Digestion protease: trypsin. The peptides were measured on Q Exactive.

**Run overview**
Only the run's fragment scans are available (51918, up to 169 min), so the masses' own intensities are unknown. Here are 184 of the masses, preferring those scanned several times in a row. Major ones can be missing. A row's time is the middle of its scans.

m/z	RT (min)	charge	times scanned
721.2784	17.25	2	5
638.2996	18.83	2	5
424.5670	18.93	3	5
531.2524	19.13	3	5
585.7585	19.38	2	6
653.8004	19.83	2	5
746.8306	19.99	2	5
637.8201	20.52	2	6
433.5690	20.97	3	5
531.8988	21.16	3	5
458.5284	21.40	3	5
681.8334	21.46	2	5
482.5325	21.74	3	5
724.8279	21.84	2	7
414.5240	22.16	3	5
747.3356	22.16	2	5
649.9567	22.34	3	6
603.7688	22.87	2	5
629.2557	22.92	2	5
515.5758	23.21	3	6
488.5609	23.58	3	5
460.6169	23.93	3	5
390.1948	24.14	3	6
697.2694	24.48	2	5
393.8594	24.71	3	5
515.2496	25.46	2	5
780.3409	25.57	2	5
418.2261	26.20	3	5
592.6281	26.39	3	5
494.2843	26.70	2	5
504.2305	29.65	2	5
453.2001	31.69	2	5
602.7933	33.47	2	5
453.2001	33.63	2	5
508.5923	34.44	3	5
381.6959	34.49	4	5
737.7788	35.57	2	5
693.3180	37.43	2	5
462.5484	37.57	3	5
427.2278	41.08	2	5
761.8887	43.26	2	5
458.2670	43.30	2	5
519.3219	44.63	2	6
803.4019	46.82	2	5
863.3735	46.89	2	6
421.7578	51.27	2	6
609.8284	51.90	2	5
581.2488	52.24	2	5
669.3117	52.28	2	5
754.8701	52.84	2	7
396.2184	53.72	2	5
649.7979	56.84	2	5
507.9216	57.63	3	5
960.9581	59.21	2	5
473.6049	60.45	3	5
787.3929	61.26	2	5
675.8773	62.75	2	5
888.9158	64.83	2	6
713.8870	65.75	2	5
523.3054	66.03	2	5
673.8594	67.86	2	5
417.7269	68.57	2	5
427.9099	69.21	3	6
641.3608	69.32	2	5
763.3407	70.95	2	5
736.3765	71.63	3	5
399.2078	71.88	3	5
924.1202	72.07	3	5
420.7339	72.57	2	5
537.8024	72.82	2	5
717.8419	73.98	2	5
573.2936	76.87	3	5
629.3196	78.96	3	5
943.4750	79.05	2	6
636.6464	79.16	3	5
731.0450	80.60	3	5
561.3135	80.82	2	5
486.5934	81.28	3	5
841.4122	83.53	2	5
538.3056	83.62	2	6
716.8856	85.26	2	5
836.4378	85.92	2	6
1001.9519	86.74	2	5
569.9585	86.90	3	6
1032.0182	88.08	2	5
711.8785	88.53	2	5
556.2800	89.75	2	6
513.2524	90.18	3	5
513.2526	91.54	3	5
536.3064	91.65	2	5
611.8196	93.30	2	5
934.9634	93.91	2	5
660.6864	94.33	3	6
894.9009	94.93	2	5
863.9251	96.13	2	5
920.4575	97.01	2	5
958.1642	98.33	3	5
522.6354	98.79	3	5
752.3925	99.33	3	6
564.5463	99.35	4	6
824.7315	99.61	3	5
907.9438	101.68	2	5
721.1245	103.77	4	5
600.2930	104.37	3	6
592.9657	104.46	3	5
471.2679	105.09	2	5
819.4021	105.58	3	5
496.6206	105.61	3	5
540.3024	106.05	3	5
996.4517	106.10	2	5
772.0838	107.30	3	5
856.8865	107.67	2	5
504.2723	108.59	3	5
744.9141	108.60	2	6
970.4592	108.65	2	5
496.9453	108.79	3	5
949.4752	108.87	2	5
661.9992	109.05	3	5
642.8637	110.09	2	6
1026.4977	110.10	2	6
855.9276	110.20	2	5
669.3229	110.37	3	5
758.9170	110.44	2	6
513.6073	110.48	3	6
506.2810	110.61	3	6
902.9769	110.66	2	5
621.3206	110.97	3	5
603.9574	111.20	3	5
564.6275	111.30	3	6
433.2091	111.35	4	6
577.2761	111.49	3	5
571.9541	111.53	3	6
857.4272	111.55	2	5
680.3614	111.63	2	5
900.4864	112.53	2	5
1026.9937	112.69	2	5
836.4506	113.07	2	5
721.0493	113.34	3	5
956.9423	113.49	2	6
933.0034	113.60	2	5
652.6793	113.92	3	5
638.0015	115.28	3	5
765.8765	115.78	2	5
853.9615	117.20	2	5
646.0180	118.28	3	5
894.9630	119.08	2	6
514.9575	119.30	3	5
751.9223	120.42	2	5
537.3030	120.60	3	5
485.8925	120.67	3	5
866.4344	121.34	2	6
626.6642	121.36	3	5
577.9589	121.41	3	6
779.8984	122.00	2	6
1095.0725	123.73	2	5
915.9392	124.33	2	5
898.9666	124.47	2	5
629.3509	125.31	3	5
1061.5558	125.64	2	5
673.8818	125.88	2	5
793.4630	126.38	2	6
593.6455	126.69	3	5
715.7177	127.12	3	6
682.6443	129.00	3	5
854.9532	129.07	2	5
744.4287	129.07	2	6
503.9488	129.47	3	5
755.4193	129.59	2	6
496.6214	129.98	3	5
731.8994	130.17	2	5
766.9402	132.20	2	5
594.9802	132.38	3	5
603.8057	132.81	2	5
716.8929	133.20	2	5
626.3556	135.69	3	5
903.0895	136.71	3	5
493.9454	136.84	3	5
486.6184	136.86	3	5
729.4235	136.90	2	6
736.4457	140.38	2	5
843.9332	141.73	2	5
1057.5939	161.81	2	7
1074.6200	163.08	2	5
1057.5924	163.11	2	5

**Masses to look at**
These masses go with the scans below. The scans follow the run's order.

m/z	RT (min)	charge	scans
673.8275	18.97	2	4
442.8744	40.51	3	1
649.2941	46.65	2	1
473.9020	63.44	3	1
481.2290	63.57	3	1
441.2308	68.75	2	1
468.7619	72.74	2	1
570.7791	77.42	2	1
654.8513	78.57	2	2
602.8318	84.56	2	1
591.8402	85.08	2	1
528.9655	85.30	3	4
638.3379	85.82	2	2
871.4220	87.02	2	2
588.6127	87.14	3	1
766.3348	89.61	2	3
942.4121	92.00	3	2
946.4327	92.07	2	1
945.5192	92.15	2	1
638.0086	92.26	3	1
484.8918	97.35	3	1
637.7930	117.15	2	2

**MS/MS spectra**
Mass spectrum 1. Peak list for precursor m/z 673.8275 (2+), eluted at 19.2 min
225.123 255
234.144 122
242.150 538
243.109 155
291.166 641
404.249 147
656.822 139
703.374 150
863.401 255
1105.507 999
Candidate sequences:
1. IQGGQC(+57.02)GNQIGSK	0.99
Interpreted peaks:
* 225.123 = b2-NH3
* 234.144 = y2
* 242.150 = b2
* 243.109 = int(NQ)
* 291.166 = y3
* 404.249 = y4
* 703.374 = y7
* 863.401 = y8
* 1105.507 = y11

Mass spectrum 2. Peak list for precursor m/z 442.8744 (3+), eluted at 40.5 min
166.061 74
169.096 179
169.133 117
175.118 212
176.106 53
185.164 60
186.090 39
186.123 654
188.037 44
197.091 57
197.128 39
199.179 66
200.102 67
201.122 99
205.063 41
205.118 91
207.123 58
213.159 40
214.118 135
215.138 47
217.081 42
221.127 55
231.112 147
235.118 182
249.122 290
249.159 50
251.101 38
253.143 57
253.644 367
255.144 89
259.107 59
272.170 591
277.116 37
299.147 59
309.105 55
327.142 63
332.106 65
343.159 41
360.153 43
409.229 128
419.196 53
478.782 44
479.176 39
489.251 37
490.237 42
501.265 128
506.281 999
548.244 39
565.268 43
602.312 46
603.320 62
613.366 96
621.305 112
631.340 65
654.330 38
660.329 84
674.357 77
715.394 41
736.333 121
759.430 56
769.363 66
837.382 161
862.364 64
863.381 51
Candidate sequences:
1. NVEFTDDPHPR	0.99
Interpreted peaks:
* 175.118 = y1
* 186.123 = a2
* 197.091 = b2-NH3
* 205.118 = y3 2+
* 207.123 = int(PH-CO)
* 214.118 = b2
* 217.081 = int(TD)
* 221.127 = int(FT-CO)
* 231.112 = int(FT-H2O)
* 235.118 = int(PH)
* 249.122 = int(FT)
* 253.644 = y4 2+
* 255.144 = y2-NH3
* 259.107 = int(EF-H2O)
* 272.170 = y2
* 277.116 = int(EF)
* 332.106 = int(TDD)
* 343.159 = b3
* 360.153 = y6-NH3 2+
* 409.229 = y3
* 419.196 = y7 2+
* 479.176 = int(FTDD)
* 489.251 = y4-NH3
* 506.281 = y4
* 548.244 = y9-H2O 2+
* 621.305 = y5
* 736.333 = y6
* 837.382 = y7

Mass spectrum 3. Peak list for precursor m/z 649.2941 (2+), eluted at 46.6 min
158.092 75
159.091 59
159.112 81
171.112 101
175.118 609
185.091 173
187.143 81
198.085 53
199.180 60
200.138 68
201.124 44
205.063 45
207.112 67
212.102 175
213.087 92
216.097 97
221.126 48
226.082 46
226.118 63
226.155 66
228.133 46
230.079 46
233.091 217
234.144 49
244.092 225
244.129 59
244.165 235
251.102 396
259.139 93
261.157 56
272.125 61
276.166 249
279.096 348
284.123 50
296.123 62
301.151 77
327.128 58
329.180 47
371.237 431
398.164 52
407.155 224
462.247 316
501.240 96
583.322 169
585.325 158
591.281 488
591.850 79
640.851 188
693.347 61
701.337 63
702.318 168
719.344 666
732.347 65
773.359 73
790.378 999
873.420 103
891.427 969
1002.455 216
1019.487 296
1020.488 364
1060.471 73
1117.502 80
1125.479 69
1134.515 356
Candidate sequences:
1. YDQALQAGM(+15.99)ER	0.95
Interpreted peaks:
* 158.092 = y1-NH3
* 175.118 = y1
* 205.063 = int(GM(+15.99))
* 216.097 = int(DQ-CO)
* 244.092 = int(DQ)
* 251.102 = a2
* 279.096 = b2
* 407.155 = b3
* 501.240 = y9-H2O 2+
* 591.281 = b5
* 719.344 = b6
* 790.378 = b7
* 873.420 = y8-H2O
* 891.427 = y8
* 1002.455 = y9-NH3
* 1019.487 = y9
* 1020.488 = y9 13C
* 1117.502 = y10-NH3
* 1134.515 = y10

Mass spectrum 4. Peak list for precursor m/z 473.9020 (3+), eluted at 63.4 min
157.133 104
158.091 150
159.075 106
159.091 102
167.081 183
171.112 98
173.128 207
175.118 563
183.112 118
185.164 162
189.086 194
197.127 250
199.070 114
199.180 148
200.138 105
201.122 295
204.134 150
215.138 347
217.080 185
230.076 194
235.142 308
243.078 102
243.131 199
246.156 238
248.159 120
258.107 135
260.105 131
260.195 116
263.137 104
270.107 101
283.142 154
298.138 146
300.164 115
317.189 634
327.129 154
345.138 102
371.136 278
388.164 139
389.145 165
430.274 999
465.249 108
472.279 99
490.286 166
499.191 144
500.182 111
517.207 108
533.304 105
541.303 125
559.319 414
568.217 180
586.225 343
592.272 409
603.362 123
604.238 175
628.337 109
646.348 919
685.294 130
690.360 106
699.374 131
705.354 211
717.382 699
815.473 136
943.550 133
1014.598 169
Candidate sequences:
1. QMQESVASELAAR	0.99
Interpreted peaks:
* 158.091 = y1-NH3
* 159.075 = int(AS)
* 171.112 = int(VA)
* 175.118 = y1
* 189.086 = int(ES-CO)
* 199.070 = int(ES-H2O)
* 215.138 = int(EL-CO)
* 217.080 = int(ES)
* 243.078 = b2-NH3
* 243.131 = int(EL)
* 246.156 = y2
* 258.107 = int(QE)
* 260.105 = b2
* 300.164 = y3-NH3
* 317.189 = y3
* 327.129 = int(QES-H2O)
* 345.138 = int(QES)
* 371.136 = b3-NH3
* 388.164 = b3
* 389.145 = int(MQE)
* 430.274 = y4
* 499.191 = b4-H2O
* 500.182 = b4-NH3
* 517.207 = b4
* 541.303 = y5-H2O
* 559.319 = y5
* 586.225 = b5-H2O
* 604.238 = b5
* 628.337 = y6-H2O
* 646.348 = y6
* 685.294 = b6-H2O
* 699.374 = y7-H2O
* 717.382 = y7

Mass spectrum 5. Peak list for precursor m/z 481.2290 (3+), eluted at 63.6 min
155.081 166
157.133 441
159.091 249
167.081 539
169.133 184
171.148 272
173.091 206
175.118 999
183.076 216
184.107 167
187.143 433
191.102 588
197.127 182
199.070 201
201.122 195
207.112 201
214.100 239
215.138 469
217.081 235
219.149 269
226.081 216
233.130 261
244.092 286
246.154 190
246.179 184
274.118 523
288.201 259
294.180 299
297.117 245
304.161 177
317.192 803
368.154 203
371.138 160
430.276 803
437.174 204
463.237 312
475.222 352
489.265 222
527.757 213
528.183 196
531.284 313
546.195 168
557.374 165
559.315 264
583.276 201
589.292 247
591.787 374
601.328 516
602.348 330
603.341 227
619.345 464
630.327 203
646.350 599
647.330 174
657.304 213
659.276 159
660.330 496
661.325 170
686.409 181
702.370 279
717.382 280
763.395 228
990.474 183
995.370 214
Against scan 4, this peptide measures about 21.98 Da heavier. Shared peaks include scan 4's y1, y2, y3, y4, y5, y6 and y7.
Candidate sequences:
1. QMQESVASELAAR with a sodium ion in place of a proton (+21.982 Da) (unlocalised)	0.90
Interpreted peaks:
* 175.118 = y1
* 246.154 = y2
* 317.192 = y3
* 371.138 = b3-NH3
* 430.276 = y4
* 475.222 = p-H2O 3+
* 527.757 = y10 2+
* 559.315 = y5
* 583.276 = y11-NH3 2+
* 591.787 = y11 2+
* 646.350 = y6
* 657.304 = y12 2+
* 717.382 = y7
* 995.370 = b9-NH3

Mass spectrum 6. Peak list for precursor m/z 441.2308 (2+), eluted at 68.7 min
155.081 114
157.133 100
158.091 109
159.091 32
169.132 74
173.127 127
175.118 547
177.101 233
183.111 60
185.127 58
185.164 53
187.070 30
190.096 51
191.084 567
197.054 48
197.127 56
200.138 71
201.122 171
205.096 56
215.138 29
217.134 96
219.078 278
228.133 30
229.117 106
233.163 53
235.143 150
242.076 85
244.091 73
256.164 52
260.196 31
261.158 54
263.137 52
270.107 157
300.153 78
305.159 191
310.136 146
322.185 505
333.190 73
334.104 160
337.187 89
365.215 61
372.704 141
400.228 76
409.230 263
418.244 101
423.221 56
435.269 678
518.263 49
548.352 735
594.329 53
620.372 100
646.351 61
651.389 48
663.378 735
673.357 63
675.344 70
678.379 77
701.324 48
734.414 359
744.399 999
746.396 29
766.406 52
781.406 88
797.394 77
Candidate sequences:
1. M(+15.99)ADILFR	0.99
Interpreted peaks:
* 155.081 = b2-CH4SO
* 158.091 = y1-NH3
* 175.118 = y1
* 187.070 = int(AD)
* 191.084 = a2
* 201.122 = int(DI-CO)
* 219.078 = b2
* 229.117 = int(DI)
* 233.163 = int(LF-CO)
* 261.158 = int(LF)
* 270.107 = b3-CH4SO
* 300.153 = int(ADI)
* 305.159 = y2-NH3
* 322.185 = y2
* 334.104 = b3
* 409.230 = p-CH4SO 2+
* 418.244 = y3-NH3
* 435.269 = y3
* 548.352 = y4
* 646.351 = y5-NH3
* 663.378 = y5
* 734.414 = y6

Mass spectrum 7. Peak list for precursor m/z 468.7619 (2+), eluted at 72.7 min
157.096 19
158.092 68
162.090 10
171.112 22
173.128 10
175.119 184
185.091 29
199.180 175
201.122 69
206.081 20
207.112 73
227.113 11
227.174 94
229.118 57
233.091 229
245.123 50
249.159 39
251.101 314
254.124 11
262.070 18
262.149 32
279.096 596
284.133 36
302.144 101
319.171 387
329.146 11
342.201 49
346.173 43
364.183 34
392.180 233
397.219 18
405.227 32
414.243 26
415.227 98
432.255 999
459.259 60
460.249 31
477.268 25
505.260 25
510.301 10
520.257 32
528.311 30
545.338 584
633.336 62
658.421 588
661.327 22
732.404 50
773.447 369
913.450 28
Candidate sequences:
1. YDLILGSR	0.99
Interpreted peaks:
* 158.092 = y1-NH3
* 171.112 = int(LG)
* 175.119 = y1
* 199.180 = int(LI-CO)
* 201.122 = int(DL-CO)
* 227.174 = int(LI)
* 229.118 = int(DL)
* 245.123 = y2-NH3
* 251.101 = a2
* 262.149 = y2
* 279.096 = b2
* 302.144 = y3-NH3
* 319.171 = y3
* 342.201 = int(DLI)
* 364.183 = a3
* 392.180 = b3
* 414.243 = y4-H2O
* 415.227 = y4-NH3
* 432.255 = y4
* 460.249 = p-NH3 2+
* 477.268 = a4
* 505.260 = b4
* 528.311 = y5-NH3
* 545.338 = y5
* 658.421 = y6
* 773.447 = y7

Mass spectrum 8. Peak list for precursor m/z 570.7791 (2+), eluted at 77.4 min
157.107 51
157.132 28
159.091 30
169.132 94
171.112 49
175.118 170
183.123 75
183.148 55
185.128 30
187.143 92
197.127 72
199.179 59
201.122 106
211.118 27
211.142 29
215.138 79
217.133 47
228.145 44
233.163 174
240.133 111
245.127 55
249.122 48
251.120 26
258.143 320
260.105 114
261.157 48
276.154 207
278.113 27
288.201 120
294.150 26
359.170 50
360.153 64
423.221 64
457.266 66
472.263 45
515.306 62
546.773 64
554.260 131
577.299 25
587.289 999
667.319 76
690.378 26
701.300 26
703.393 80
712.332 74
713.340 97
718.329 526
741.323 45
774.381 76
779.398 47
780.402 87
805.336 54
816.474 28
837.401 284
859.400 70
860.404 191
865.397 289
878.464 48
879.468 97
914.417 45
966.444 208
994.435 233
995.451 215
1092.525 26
Candidate sequences:
1. RAPFDMFEK	0.98
Interpreted peaks:
* 211.118 = b2-NH3
* 217.133 = int(PF-CO)
* 228.145 = b2
* 245.127 = int(PF)
* 258.143 = y2-H2O
* 276.154 = y2
* 294.150 = b5 2+
* 360.153 = int(PFD)
* 423.221 = y3
* 472.263 = b4
* 554.260 = y4
* 587.289 = b5
* 701.300 = b6-NH3
* 718.329 = b6
* 837.401 = a7
* 865.397 = b7
* 966.444 = a8
* 994.435 = b8

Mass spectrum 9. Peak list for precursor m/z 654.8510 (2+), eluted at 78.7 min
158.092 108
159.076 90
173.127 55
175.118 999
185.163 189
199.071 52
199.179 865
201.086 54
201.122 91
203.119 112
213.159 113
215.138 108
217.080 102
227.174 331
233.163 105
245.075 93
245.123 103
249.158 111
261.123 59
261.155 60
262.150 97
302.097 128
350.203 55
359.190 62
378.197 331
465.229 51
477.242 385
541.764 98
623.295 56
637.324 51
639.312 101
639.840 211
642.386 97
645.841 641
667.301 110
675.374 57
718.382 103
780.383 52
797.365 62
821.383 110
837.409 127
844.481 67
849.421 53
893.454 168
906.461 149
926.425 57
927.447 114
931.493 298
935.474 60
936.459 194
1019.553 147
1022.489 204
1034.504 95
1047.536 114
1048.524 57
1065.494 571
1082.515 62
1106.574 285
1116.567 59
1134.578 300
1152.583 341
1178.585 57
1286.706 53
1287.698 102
Candidate sequences:
1. LIESMAPGIISR + a sodium ion in place of a proton (+21.982 Da) (site open)	0.90
Interpreted peaks:
* 158.092 = y1-NH3
* 173.127 = int(IS-CO)
* 175.118 = y1
* 199.179 = a2
* 201.122 = int(IS)
* 227.174 = b2
* 245.123 = y2-NH3
* 262.150 = y2
* 350.203 = a3
* 378.197 = b3
* 465.229 = b4
* 541.764 = y10 2+
* 639.312 = a6
* 642.386 = y6
* 645.841 = p-H2O 2+
* 667.301 = b6
* 821.383 = b8
* 844.481 = y8
* 931.493 = y9
* 1019.553 = a10
* 1047.536 = b10
* 1065.494 = y10-NH3
* 1082.515 = y10
* 1116.567 = b11-H2O
* 1134.578 = b11
* 1178.585 = y11-NH3

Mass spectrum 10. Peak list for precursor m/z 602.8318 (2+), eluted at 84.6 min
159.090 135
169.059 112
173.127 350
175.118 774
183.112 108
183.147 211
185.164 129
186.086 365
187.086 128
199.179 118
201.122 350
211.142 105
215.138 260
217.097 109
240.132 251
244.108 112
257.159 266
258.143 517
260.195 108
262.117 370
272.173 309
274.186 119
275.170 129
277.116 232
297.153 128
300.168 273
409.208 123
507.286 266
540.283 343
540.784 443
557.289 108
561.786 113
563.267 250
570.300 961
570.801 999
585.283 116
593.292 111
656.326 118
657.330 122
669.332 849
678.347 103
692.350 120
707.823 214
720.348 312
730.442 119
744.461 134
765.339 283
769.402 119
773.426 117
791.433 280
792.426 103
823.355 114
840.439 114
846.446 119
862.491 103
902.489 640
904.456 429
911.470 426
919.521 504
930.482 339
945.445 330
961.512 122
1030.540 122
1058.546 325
Candidate sequences:
1. GDLGIEIPIQK with a sodium ion in place of a proton (+21.982 Da); the site is not settled	0.70
Interpreted peaks:
* 257.159 = y2-H2O
* 258.143 = a3
* 275.170 = y2
* 692.350 = a7
* 720.348 = b7
* 862.491 = y7
* 902.489 = y8-NH3
* 919.521 = y8
* 930.482 = b9
* 1058.546 = b10

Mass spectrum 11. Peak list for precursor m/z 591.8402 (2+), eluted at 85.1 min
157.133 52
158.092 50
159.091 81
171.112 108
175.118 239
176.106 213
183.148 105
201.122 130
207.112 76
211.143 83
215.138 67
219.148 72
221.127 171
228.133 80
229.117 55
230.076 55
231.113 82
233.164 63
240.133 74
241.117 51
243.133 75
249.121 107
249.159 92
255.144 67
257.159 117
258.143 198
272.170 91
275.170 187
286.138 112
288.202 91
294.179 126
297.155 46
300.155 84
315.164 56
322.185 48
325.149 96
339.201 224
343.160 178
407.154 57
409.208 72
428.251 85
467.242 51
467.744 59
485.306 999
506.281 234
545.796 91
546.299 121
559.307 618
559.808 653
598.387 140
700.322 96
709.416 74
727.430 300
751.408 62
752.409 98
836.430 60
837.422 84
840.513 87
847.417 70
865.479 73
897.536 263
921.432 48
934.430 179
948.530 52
Candidate sequences:
1. GDLGIEIPIQK	0.99
Interpreted peaks:
* 257.159 = y2-H2O
* 258.143 = a3
* 275.170 = y2
* 286.138 = b3
* 300.155 = int(GIE)
* 315.164 = a4
* 325.149 = b4-H2O
* 339.201 = int(PIQ)
* 343.160 = b4
* 485.306 = y4
* 598.387 = y5
* 709.416 = y6-H2O
* 727.430 = y6
* 840.513 = y7
* 897.536 = y8

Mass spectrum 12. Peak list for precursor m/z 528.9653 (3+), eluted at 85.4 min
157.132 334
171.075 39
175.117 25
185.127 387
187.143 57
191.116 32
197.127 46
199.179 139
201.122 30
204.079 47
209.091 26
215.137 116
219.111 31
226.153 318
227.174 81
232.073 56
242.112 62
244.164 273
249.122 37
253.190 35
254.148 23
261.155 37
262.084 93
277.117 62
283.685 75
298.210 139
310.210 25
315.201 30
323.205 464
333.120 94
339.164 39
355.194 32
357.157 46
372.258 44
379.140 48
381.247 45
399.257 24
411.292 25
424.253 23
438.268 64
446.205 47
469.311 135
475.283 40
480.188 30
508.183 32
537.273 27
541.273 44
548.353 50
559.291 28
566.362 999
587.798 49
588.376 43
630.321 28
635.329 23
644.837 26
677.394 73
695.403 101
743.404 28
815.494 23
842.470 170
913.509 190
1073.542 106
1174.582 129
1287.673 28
Candidate sequences:
1. IAILTC(+57.02)PFEAPKPK	0.99
Interpreted peaks:
* 157.132 = a2
* 185.127 = b2
* 226.153 = y2-H2O
* 244.164 = y2
* 298.210 = b3
* 323.205 = int(PKP)
* 372.258 = y3
* 399.257 = int(AILT)
* 411.292 = b4
* 469.311 = y4
* 537.273 = y9 2+
* 587.798 = y10 2+
* 635.329 = y11-H2O 2+
* 913.509 = y8
* 1073.542 = y9
* 1174.582 = y10
* 1287.673 = y11

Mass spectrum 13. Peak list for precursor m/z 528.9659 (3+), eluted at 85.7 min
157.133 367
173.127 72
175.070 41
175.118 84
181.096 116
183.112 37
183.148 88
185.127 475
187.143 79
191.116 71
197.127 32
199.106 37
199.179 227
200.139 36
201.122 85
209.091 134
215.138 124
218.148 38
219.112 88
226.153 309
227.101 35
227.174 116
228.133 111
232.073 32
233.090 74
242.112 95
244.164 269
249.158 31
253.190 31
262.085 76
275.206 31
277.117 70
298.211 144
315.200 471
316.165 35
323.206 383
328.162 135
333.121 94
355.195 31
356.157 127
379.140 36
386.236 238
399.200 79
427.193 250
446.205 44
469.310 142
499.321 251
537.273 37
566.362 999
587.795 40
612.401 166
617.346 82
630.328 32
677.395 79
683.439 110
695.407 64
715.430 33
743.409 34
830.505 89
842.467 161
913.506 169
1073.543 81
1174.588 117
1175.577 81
Same precursor as scan 12 and at about the same time. Shared peaks include that scan's b3, y2, y4, y8, y9, y9 2+, y10 and y10 2+.
Candidate sequences:
1. IAILTC(+57.02)PFEAPKPK	0.99
Interpreted peaks:
* 157.133 = a2
* 185.127 = b2
* 226.153 = y2-H2O
* 244.164 = y2
* 298.211 = b3
* 323.206 = int(PKP)
* 469.310 = y4
* 537.273 = y9 2+
* 587.795 = y10 2+
* 913.506 = y8
* 1073.543 = y9
* 1174.588 = y10

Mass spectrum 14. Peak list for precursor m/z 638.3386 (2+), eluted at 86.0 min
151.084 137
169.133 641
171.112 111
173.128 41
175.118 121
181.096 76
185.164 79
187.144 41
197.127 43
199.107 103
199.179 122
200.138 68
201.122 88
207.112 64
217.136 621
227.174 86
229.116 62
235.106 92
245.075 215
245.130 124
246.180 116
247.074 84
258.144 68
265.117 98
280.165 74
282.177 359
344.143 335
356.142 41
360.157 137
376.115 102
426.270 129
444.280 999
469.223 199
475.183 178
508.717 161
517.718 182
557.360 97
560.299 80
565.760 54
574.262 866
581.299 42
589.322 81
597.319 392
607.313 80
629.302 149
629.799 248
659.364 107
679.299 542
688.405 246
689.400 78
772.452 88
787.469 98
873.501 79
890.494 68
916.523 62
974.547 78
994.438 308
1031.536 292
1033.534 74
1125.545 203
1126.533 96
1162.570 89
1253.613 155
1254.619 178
Candidate sequences:
1. IMDEVMIPTVK	0.99
Interpreted peaks:
* 217.136 = a2
* 245.130 = b2
* 246.180 = y2
* 344.143 = int(DEV)
* 360.157 = b3
* 376.115 = int(MDE)
* 426.270 = y4-H2O
* 444.280 = y4
* 475.183 = int(MDEV)
* 557.360 = y5
* 688.405 = y6
* 787.469 = y7
* 916.523 = y8
* 1031.536 = y9
* 1162.570 = y10

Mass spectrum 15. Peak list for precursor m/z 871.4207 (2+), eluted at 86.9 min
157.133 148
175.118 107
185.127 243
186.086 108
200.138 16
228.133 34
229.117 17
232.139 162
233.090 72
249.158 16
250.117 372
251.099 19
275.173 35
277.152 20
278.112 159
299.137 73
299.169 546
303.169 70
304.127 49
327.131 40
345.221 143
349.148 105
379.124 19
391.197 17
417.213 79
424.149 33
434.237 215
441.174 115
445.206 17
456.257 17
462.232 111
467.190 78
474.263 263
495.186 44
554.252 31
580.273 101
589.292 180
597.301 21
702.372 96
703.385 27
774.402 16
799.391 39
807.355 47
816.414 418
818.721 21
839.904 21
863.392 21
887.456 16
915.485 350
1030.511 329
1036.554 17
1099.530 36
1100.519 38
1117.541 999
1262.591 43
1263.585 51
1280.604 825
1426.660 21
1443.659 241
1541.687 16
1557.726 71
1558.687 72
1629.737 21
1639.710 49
Candidate sequences:
1. LANYYSDVNIDEIGR	0.99
Interpreted peaks:
* 157.133 = a2
* 175.118 = y1
* 185.127 = b2
* 186.086 = int(AN)
* 200.138 = int(NI-CO)
* 228.133 = int(NI)
* 229.117 = int(ID)
* 232.139 = y2
* 233.090 = int(YS-H2O)
* 250.117 = int(NY-CO)
* 251.099 = int(YS)
* 278.112 = int(NY)
* 299.137 = int(YY-CO)
* 299.169 = b3
* 327.131 = int(YY)
* 345.221 = y3
* 349.148 = int(ANY)
* 434.237 = a4
* 441.174 = int(NYY)
* 445.206 = b4-NH3
* 456.257 = y4-H2O
* 462.232 = b4
* 474.263 = y4
* 589.292 = y5
* 702.372 = y6
* 799.391 = y7-NH3
* 816.414 = y7
* 915.485 = y8
* 1030.511 = y9
* 1099.530 = y10-H2O
* 1100.519 = y10-NH3
* 1117.541 = y10
* 1262.591 = y11-H2O
* 1263.585 = y11-NH3
* 1280.604 = y11
* 1443.659 = y12

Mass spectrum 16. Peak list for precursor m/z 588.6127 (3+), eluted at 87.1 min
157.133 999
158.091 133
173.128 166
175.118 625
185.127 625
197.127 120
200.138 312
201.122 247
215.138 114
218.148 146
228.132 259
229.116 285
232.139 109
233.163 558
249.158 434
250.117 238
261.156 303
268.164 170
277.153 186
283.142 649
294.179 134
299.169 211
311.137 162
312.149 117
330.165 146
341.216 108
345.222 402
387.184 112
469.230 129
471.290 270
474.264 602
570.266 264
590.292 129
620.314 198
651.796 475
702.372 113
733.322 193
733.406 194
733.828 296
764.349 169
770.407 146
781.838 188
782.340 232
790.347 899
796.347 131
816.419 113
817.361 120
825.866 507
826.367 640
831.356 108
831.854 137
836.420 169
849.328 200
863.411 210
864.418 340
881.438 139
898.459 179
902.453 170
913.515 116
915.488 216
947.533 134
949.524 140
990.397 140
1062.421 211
Relative to scan 15, this peptide measures about 21.99 Da heavier. Shared peaks include scan 15's b3, y1, y2, y3, y4, y6, y7 and y8.
Candidate sequences:
1. LANYYSDVNIDEIGR + a sodium ion in place of a proton (+21.982 Da) (site open)	0.90
Interpreted peaks:
* 157.133 = a2
* 158.091 = y1-NH3
* 175.118 = y1
* 185.127 = b2
* 200.138 = int(NI-CO)
* 201.122 = int(ID-CO)
* 228.132 = int(NI)
* 229.116 = int(ID)
* 232.139 = y2
* 299.169 = b3
* 345.222 = y3
* 474.264 = y4
* 570.266 = y10 2+
* 651.796 = y11 2+
* 702.372 = y6
* 733.322 = y12 2+
* 733.828 = y12 2+ 13C
* 781.838 = y13-NH3 2+
* 782.340 = y13-NH3 2+ 13C
* 790.347 = y13 2+
* 816.419 = y7
* 817.361 = y14-NH3 2+
* 825.866 = y14 2+
* 826.367 = y14 2+ 13C
* 849.328 = b7
* 898.459 = y8-NH3
* 915.488 = y8

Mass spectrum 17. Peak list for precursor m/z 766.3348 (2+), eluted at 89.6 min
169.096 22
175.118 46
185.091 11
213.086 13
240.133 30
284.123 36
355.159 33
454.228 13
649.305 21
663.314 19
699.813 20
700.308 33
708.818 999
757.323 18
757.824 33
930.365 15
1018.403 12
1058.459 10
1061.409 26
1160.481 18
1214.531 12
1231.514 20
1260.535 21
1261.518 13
Candidate sequences:
1. DPAAVMFEINSC(+57.02)R + a sodium ion in place of a proton (+21.982 Da) (site open)	0.90
Interpreted peaks:
* 169.096 = int(PA)
* 175.118 = y1
* 185.091 = a2
* 213.086 = b2
* 240.133 = int(PAA)
* 284.123 = b3
* 355.159 = b4
* 454.228 = b5
* 649.305 = y5
* 699.813 = y12-H2O 2+
* 700.308 = y12-NH3 2+
* 708.818 = y12 2+
* 757.323 = p-H2O 2+
* 757.824 = p-NH3 2+
* 930.365 = y7-NH3
* 1061.409 = y8-NH3
* 1160.481 = y9-NH3
* 1231.514 = y10-NH3

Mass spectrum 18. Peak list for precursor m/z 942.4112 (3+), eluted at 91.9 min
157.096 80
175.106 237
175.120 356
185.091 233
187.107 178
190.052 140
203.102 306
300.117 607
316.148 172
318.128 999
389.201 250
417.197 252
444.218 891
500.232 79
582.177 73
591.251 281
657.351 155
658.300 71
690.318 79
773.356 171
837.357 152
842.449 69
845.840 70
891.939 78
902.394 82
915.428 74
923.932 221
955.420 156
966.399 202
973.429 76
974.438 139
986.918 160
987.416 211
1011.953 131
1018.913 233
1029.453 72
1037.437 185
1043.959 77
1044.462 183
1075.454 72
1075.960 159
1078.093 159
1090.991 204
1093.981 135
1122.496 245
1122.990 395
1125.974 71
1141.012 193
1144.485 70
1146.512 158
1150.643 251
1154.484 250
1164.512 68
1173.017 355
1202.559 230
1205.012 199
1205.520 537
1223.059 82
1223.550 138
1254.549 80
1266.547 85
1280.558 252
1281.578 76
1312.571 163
Candidate sequences:
1. TTDVTGTIAQFTSDDGSTAEMVMPGDR + a sodium ion in place of a proton (+21.982 Da) (site open)	0.40
Interpreted peaks:
* 175.106 = a2
* 175.120 = y1
* 185.091 = b2-H2O
* 203.102 = b2
* 300.117 = b3-H2O
* 316.148 = int(TDV)
* 318.128 = b3
* 389.201 = a4
* 417.197 = b4
* 444.218 = y4
* 500.232 = b5-H2O
* 658.300 = b7-H2O
* 845.840 = y16 2+
* 1018.913 = y19 2+
* 1075.454 = y20 2+
* 1075.960 = y20 2+ 13C
* 1125.974 = y21 2+
* 1154.484 = y22 2+
* 1205.012 = y23 2+
* 1205.520 = y23 2+ 13C
* 1254.549 = y24 2+

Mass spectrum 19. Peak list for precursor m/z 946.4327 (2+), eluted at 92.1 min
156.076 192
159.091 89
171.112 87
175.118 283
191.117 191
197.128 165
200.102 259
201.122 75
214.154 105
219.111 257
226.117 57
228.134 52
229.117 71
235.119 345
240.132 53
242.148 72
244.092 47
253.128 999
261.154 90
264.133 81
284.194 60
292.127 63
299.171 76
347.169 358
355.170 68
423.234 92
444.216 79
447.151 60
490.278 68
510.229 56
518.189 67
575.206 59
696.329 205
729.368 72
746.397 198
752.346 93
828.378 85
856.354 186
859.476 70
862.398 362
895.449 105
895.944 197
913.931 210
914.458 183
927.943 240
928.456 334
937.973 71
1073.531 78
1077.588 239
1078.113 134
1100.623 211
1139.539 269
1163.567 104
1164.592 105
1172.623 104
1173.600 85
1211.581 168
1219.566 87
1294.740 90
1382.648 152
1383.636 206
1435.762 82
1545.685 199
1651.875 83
Candidate sequences:
1. FAQYGDAGLLC(+57.02)GTDGLPH	0.99
Interpreted peaks:
* 156.076 = y1
* 191.117 = a2
* 219.111 = b2
* 235.119 = y2-H2O
* 242.148 = int(AGL)
* 244.092 = int(GDA)
* 253.128 = y2
* 284.194 = int(GLL)
* 347.169 = b3
* 423.234 = y4
* 510.229 = b4
* 696.329 = y7
* 828.378 = y16-H2O 2+
* 856.354 = y8
* 1139.539 = y11
* 1382.648 = y14
* 1545.685 = y15

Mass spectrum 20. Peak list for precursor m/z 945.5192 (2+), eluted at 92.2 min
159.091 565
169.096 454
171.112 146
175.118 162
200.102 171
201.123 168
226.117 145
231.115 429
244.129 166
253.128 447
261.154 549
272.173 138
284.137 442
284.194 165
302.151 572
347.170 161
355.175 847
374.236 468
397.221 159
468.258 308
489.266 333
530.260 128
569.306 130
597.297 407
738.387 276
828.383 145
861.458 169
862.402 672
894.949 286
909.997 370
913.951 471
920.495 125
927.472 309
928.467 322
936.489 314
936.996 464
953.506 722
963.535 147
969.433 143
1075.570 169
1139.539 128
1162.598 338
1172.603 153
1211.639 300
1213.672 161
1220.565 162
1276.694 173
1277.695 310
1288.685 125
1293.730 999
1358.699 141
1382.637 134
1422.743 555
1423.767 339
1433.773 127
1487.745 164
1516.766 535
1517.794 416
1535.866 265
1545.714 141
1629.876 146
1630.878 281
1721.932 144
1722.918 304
Candidate sequences:
1. APWIEPLRGPNGLDLNK	0.99
Interpreted peaks:
* 159.091 = imm. W
* 169.096 = b2
* 171.112 = int(GL)
* 244.129 = y2-NH3
* 261.154 = y2
* 284.137 = int(PW)
* 355.175 = b3
* 374.236 = y3
* 397.221 = int(PWI)
* 468.258 = b4
* 489.266 = y4
* 569.306 = a5
* 597.297 = b5
* 861.458 = y15 2+
* 909.997 = y16 2+
* 927.472 = y9
* 936.489 = p-H2O 2+
* 936.996 = p-NH3 2+
* 963.535 = b8
* 1276.694 = y12-NH3
* 1288.685 = b12
* 1293.730 = y12
* 1422.743 = y13
* 1516.766 = b14
* 1535.866 = y14
* 1629.876 = b15
* 1630.878 = b15 13C
* 1721.932 = y15

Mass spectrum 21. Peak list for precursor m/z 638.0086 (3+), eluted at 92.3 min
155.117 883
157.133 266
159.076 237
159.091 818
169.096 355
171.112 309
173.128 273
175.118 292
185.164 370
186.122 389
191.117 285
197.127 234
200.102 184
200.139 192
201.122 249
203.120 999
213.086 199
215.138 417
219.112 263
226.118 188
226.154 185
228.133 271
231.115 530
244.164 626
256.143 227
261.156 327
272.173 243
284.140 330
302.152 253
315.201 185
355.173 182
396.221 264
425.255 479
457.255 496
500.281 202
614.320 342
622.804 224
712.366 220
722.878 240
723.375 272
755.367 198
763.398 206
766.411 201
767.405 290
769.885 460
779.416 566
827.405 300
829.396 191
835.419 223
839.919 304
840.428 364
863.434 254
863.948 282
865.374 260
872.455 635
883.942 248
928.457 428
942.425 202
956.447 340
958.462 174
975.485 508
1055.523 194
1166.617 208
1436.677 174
Candidate sequences:
1. APWIEPLRGPNGLDLNK with a sodium ion in place of a proton (+21.982 Da) (unlocalised)	0.40
Interpreted peaks:
* 159.091 = imm. W
* 169.096 = b2
* 261.156 = y2
* 355.173 = b3
* 614.320 = y16 3+
* 722.878 = y13 2+
* 723.375 = y13 2+ 13C
* 769.885 = b14 2+
* 779.416 = y14 2+
* 863.948 = y15-NH3 2+
* 872.455 = y15 2+

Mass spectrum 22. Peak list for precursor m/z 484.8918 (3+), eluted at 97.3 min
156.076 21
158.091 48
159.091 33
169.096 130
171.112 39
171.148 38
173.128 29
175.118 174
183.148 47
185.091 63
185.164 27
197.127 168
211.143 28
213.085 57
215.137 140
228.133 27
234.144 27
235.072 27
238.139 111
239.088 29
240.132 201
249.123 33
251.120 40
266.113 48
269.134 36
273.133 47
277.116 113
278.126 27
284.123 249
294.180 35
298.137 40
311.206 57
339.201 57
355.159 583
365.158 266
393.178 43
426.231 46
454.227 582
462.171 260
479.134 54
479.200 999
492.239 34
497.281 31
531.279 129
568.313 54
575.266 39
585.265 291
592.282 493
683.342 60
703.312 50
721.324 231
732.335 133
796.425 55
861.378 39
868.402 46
Compared with scan 17, the neutral mass is about 79.00 Da lighter. Recurring here: that scan's b2, b3, b4, b5 and y1.
Candidate sequences:
1. DPAAVMFEINSCR	0.99
Interpreted peaks:
* 158.091 = y1-NH3
* 169.096 = int(PA)
* 171.112 = int(AV)
* 175.118 = y1
* 185.091 = a2
* 213.085 = b2
* 228.133 = int(IN)
* 240.132 = int(PAA)
* 249.123 = int(FE-CO)
* 266.113 = b3-H2O
* 277.116 = int(FE)
* 278.126 = y2
* 284.123 = b3
* 339.201 = int(PAAV)
* 355.159 = b4
* 365.158 = y3
* 426.231 = a5
* 454.227 = b5
* 462.171 = y4-NH3
* 479.200 = y4
* 585.265 = b6
* 592.282 = y5
* 703.312 = y6-H2O
* 721.324 = y6
* 732.335 = b7
* 861.378 = b8

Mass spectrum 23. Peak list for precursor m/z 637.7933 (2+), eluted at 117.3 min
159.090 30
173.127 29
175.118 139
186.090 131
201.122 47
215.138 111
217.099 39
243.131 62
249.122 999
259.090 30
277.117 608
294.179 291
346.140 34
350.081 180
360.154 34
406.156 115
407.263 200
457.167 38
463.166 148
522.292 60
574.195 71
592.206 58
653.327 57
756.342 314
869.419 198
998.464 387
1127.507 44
Candidate sequences:
1. FEELCMDLFK	0.99
Interpreted peaks:
* 215.138 = int(EL-CO)
* 217.099 = int(LC)
* 243.131 = int(EL)
* 249.122 = a2
* 259.090 = int(EE)
* 277.117 = b2
* 294.179 = y2
* 346.140 = int(ELC)
* 350.081 = int(CMD)
* 360.154 = int(MDL)
* 406.156 = b3
* 407.263 = y3
* 463.166 = int(LCMD)
* 522.292 = y4
* 653.327 = y5
* 756.342 = y6
* 869.419 = y7
* 998.464 = y8
* 1127.507 = y9

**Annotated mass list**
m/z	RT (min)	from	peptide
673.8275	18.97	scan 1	IQGGQC(+57.02)GNQIGSK
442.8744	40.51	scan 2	NVEFTDDPHPR
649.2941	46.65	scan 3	YDQALQAGM(+15.99)ER
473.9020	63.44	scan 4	QMQESVASELAAR
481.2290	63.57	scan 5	QMQESVASELAAR with a sodium ion in place of a proton (+21.982 Da) (unlocalised)
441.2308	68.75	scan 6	M(+15.99)ADILFR
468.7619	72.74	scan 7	YDLILGSR
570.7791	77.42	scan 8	RAPFDMFEK
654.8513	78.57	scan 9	LIESMAPGIISR with a sodium ion in place of a proton (+21.982 Da) (unlocalised)
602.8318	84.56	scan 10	GDLGIEIPIQK with a sodium ion in place of a proton (+21.982 Da) (unlocalised) (uncertain)
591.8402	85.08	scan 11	GDLGIEIPIQK
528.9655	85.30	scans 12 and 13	IAILTC(+57.02)PFEAPKPK
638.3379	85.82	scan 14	IMDEVMIPTVK
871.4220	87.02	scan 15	LANYYSDVNIDEIGR
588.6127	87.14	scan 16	LANYYSDVNIDEIGR with a sodium ion in place of a proton (+21.982 Da) (unlocalised)
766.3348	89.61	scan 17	DPAAVMFEINSC(+57.02)R and a sodium ion in place of a proton (+21.982 Da), position not fixed by the fragments
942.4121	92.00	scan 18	TTDVTGTIAQFTSDDGSTAEMVMPGDR plus a sodium ion in place of a proton (+21.982 Da), site not determined (only a guess)
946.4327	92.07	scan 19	FAQYGDAGLLC(+57.02)GTDGLPH
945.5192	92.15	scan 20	APWIEPLRGPNGLDLNK
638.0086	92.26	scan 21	APWIEPLRGPNGLDLNK and a sodium ion in place of a proton (+21.982 Da), position not fixed by the fragments (only a guess)
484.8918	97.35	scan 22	DPAAVMFEINSCR
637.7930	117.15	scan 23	FEELCMDLFK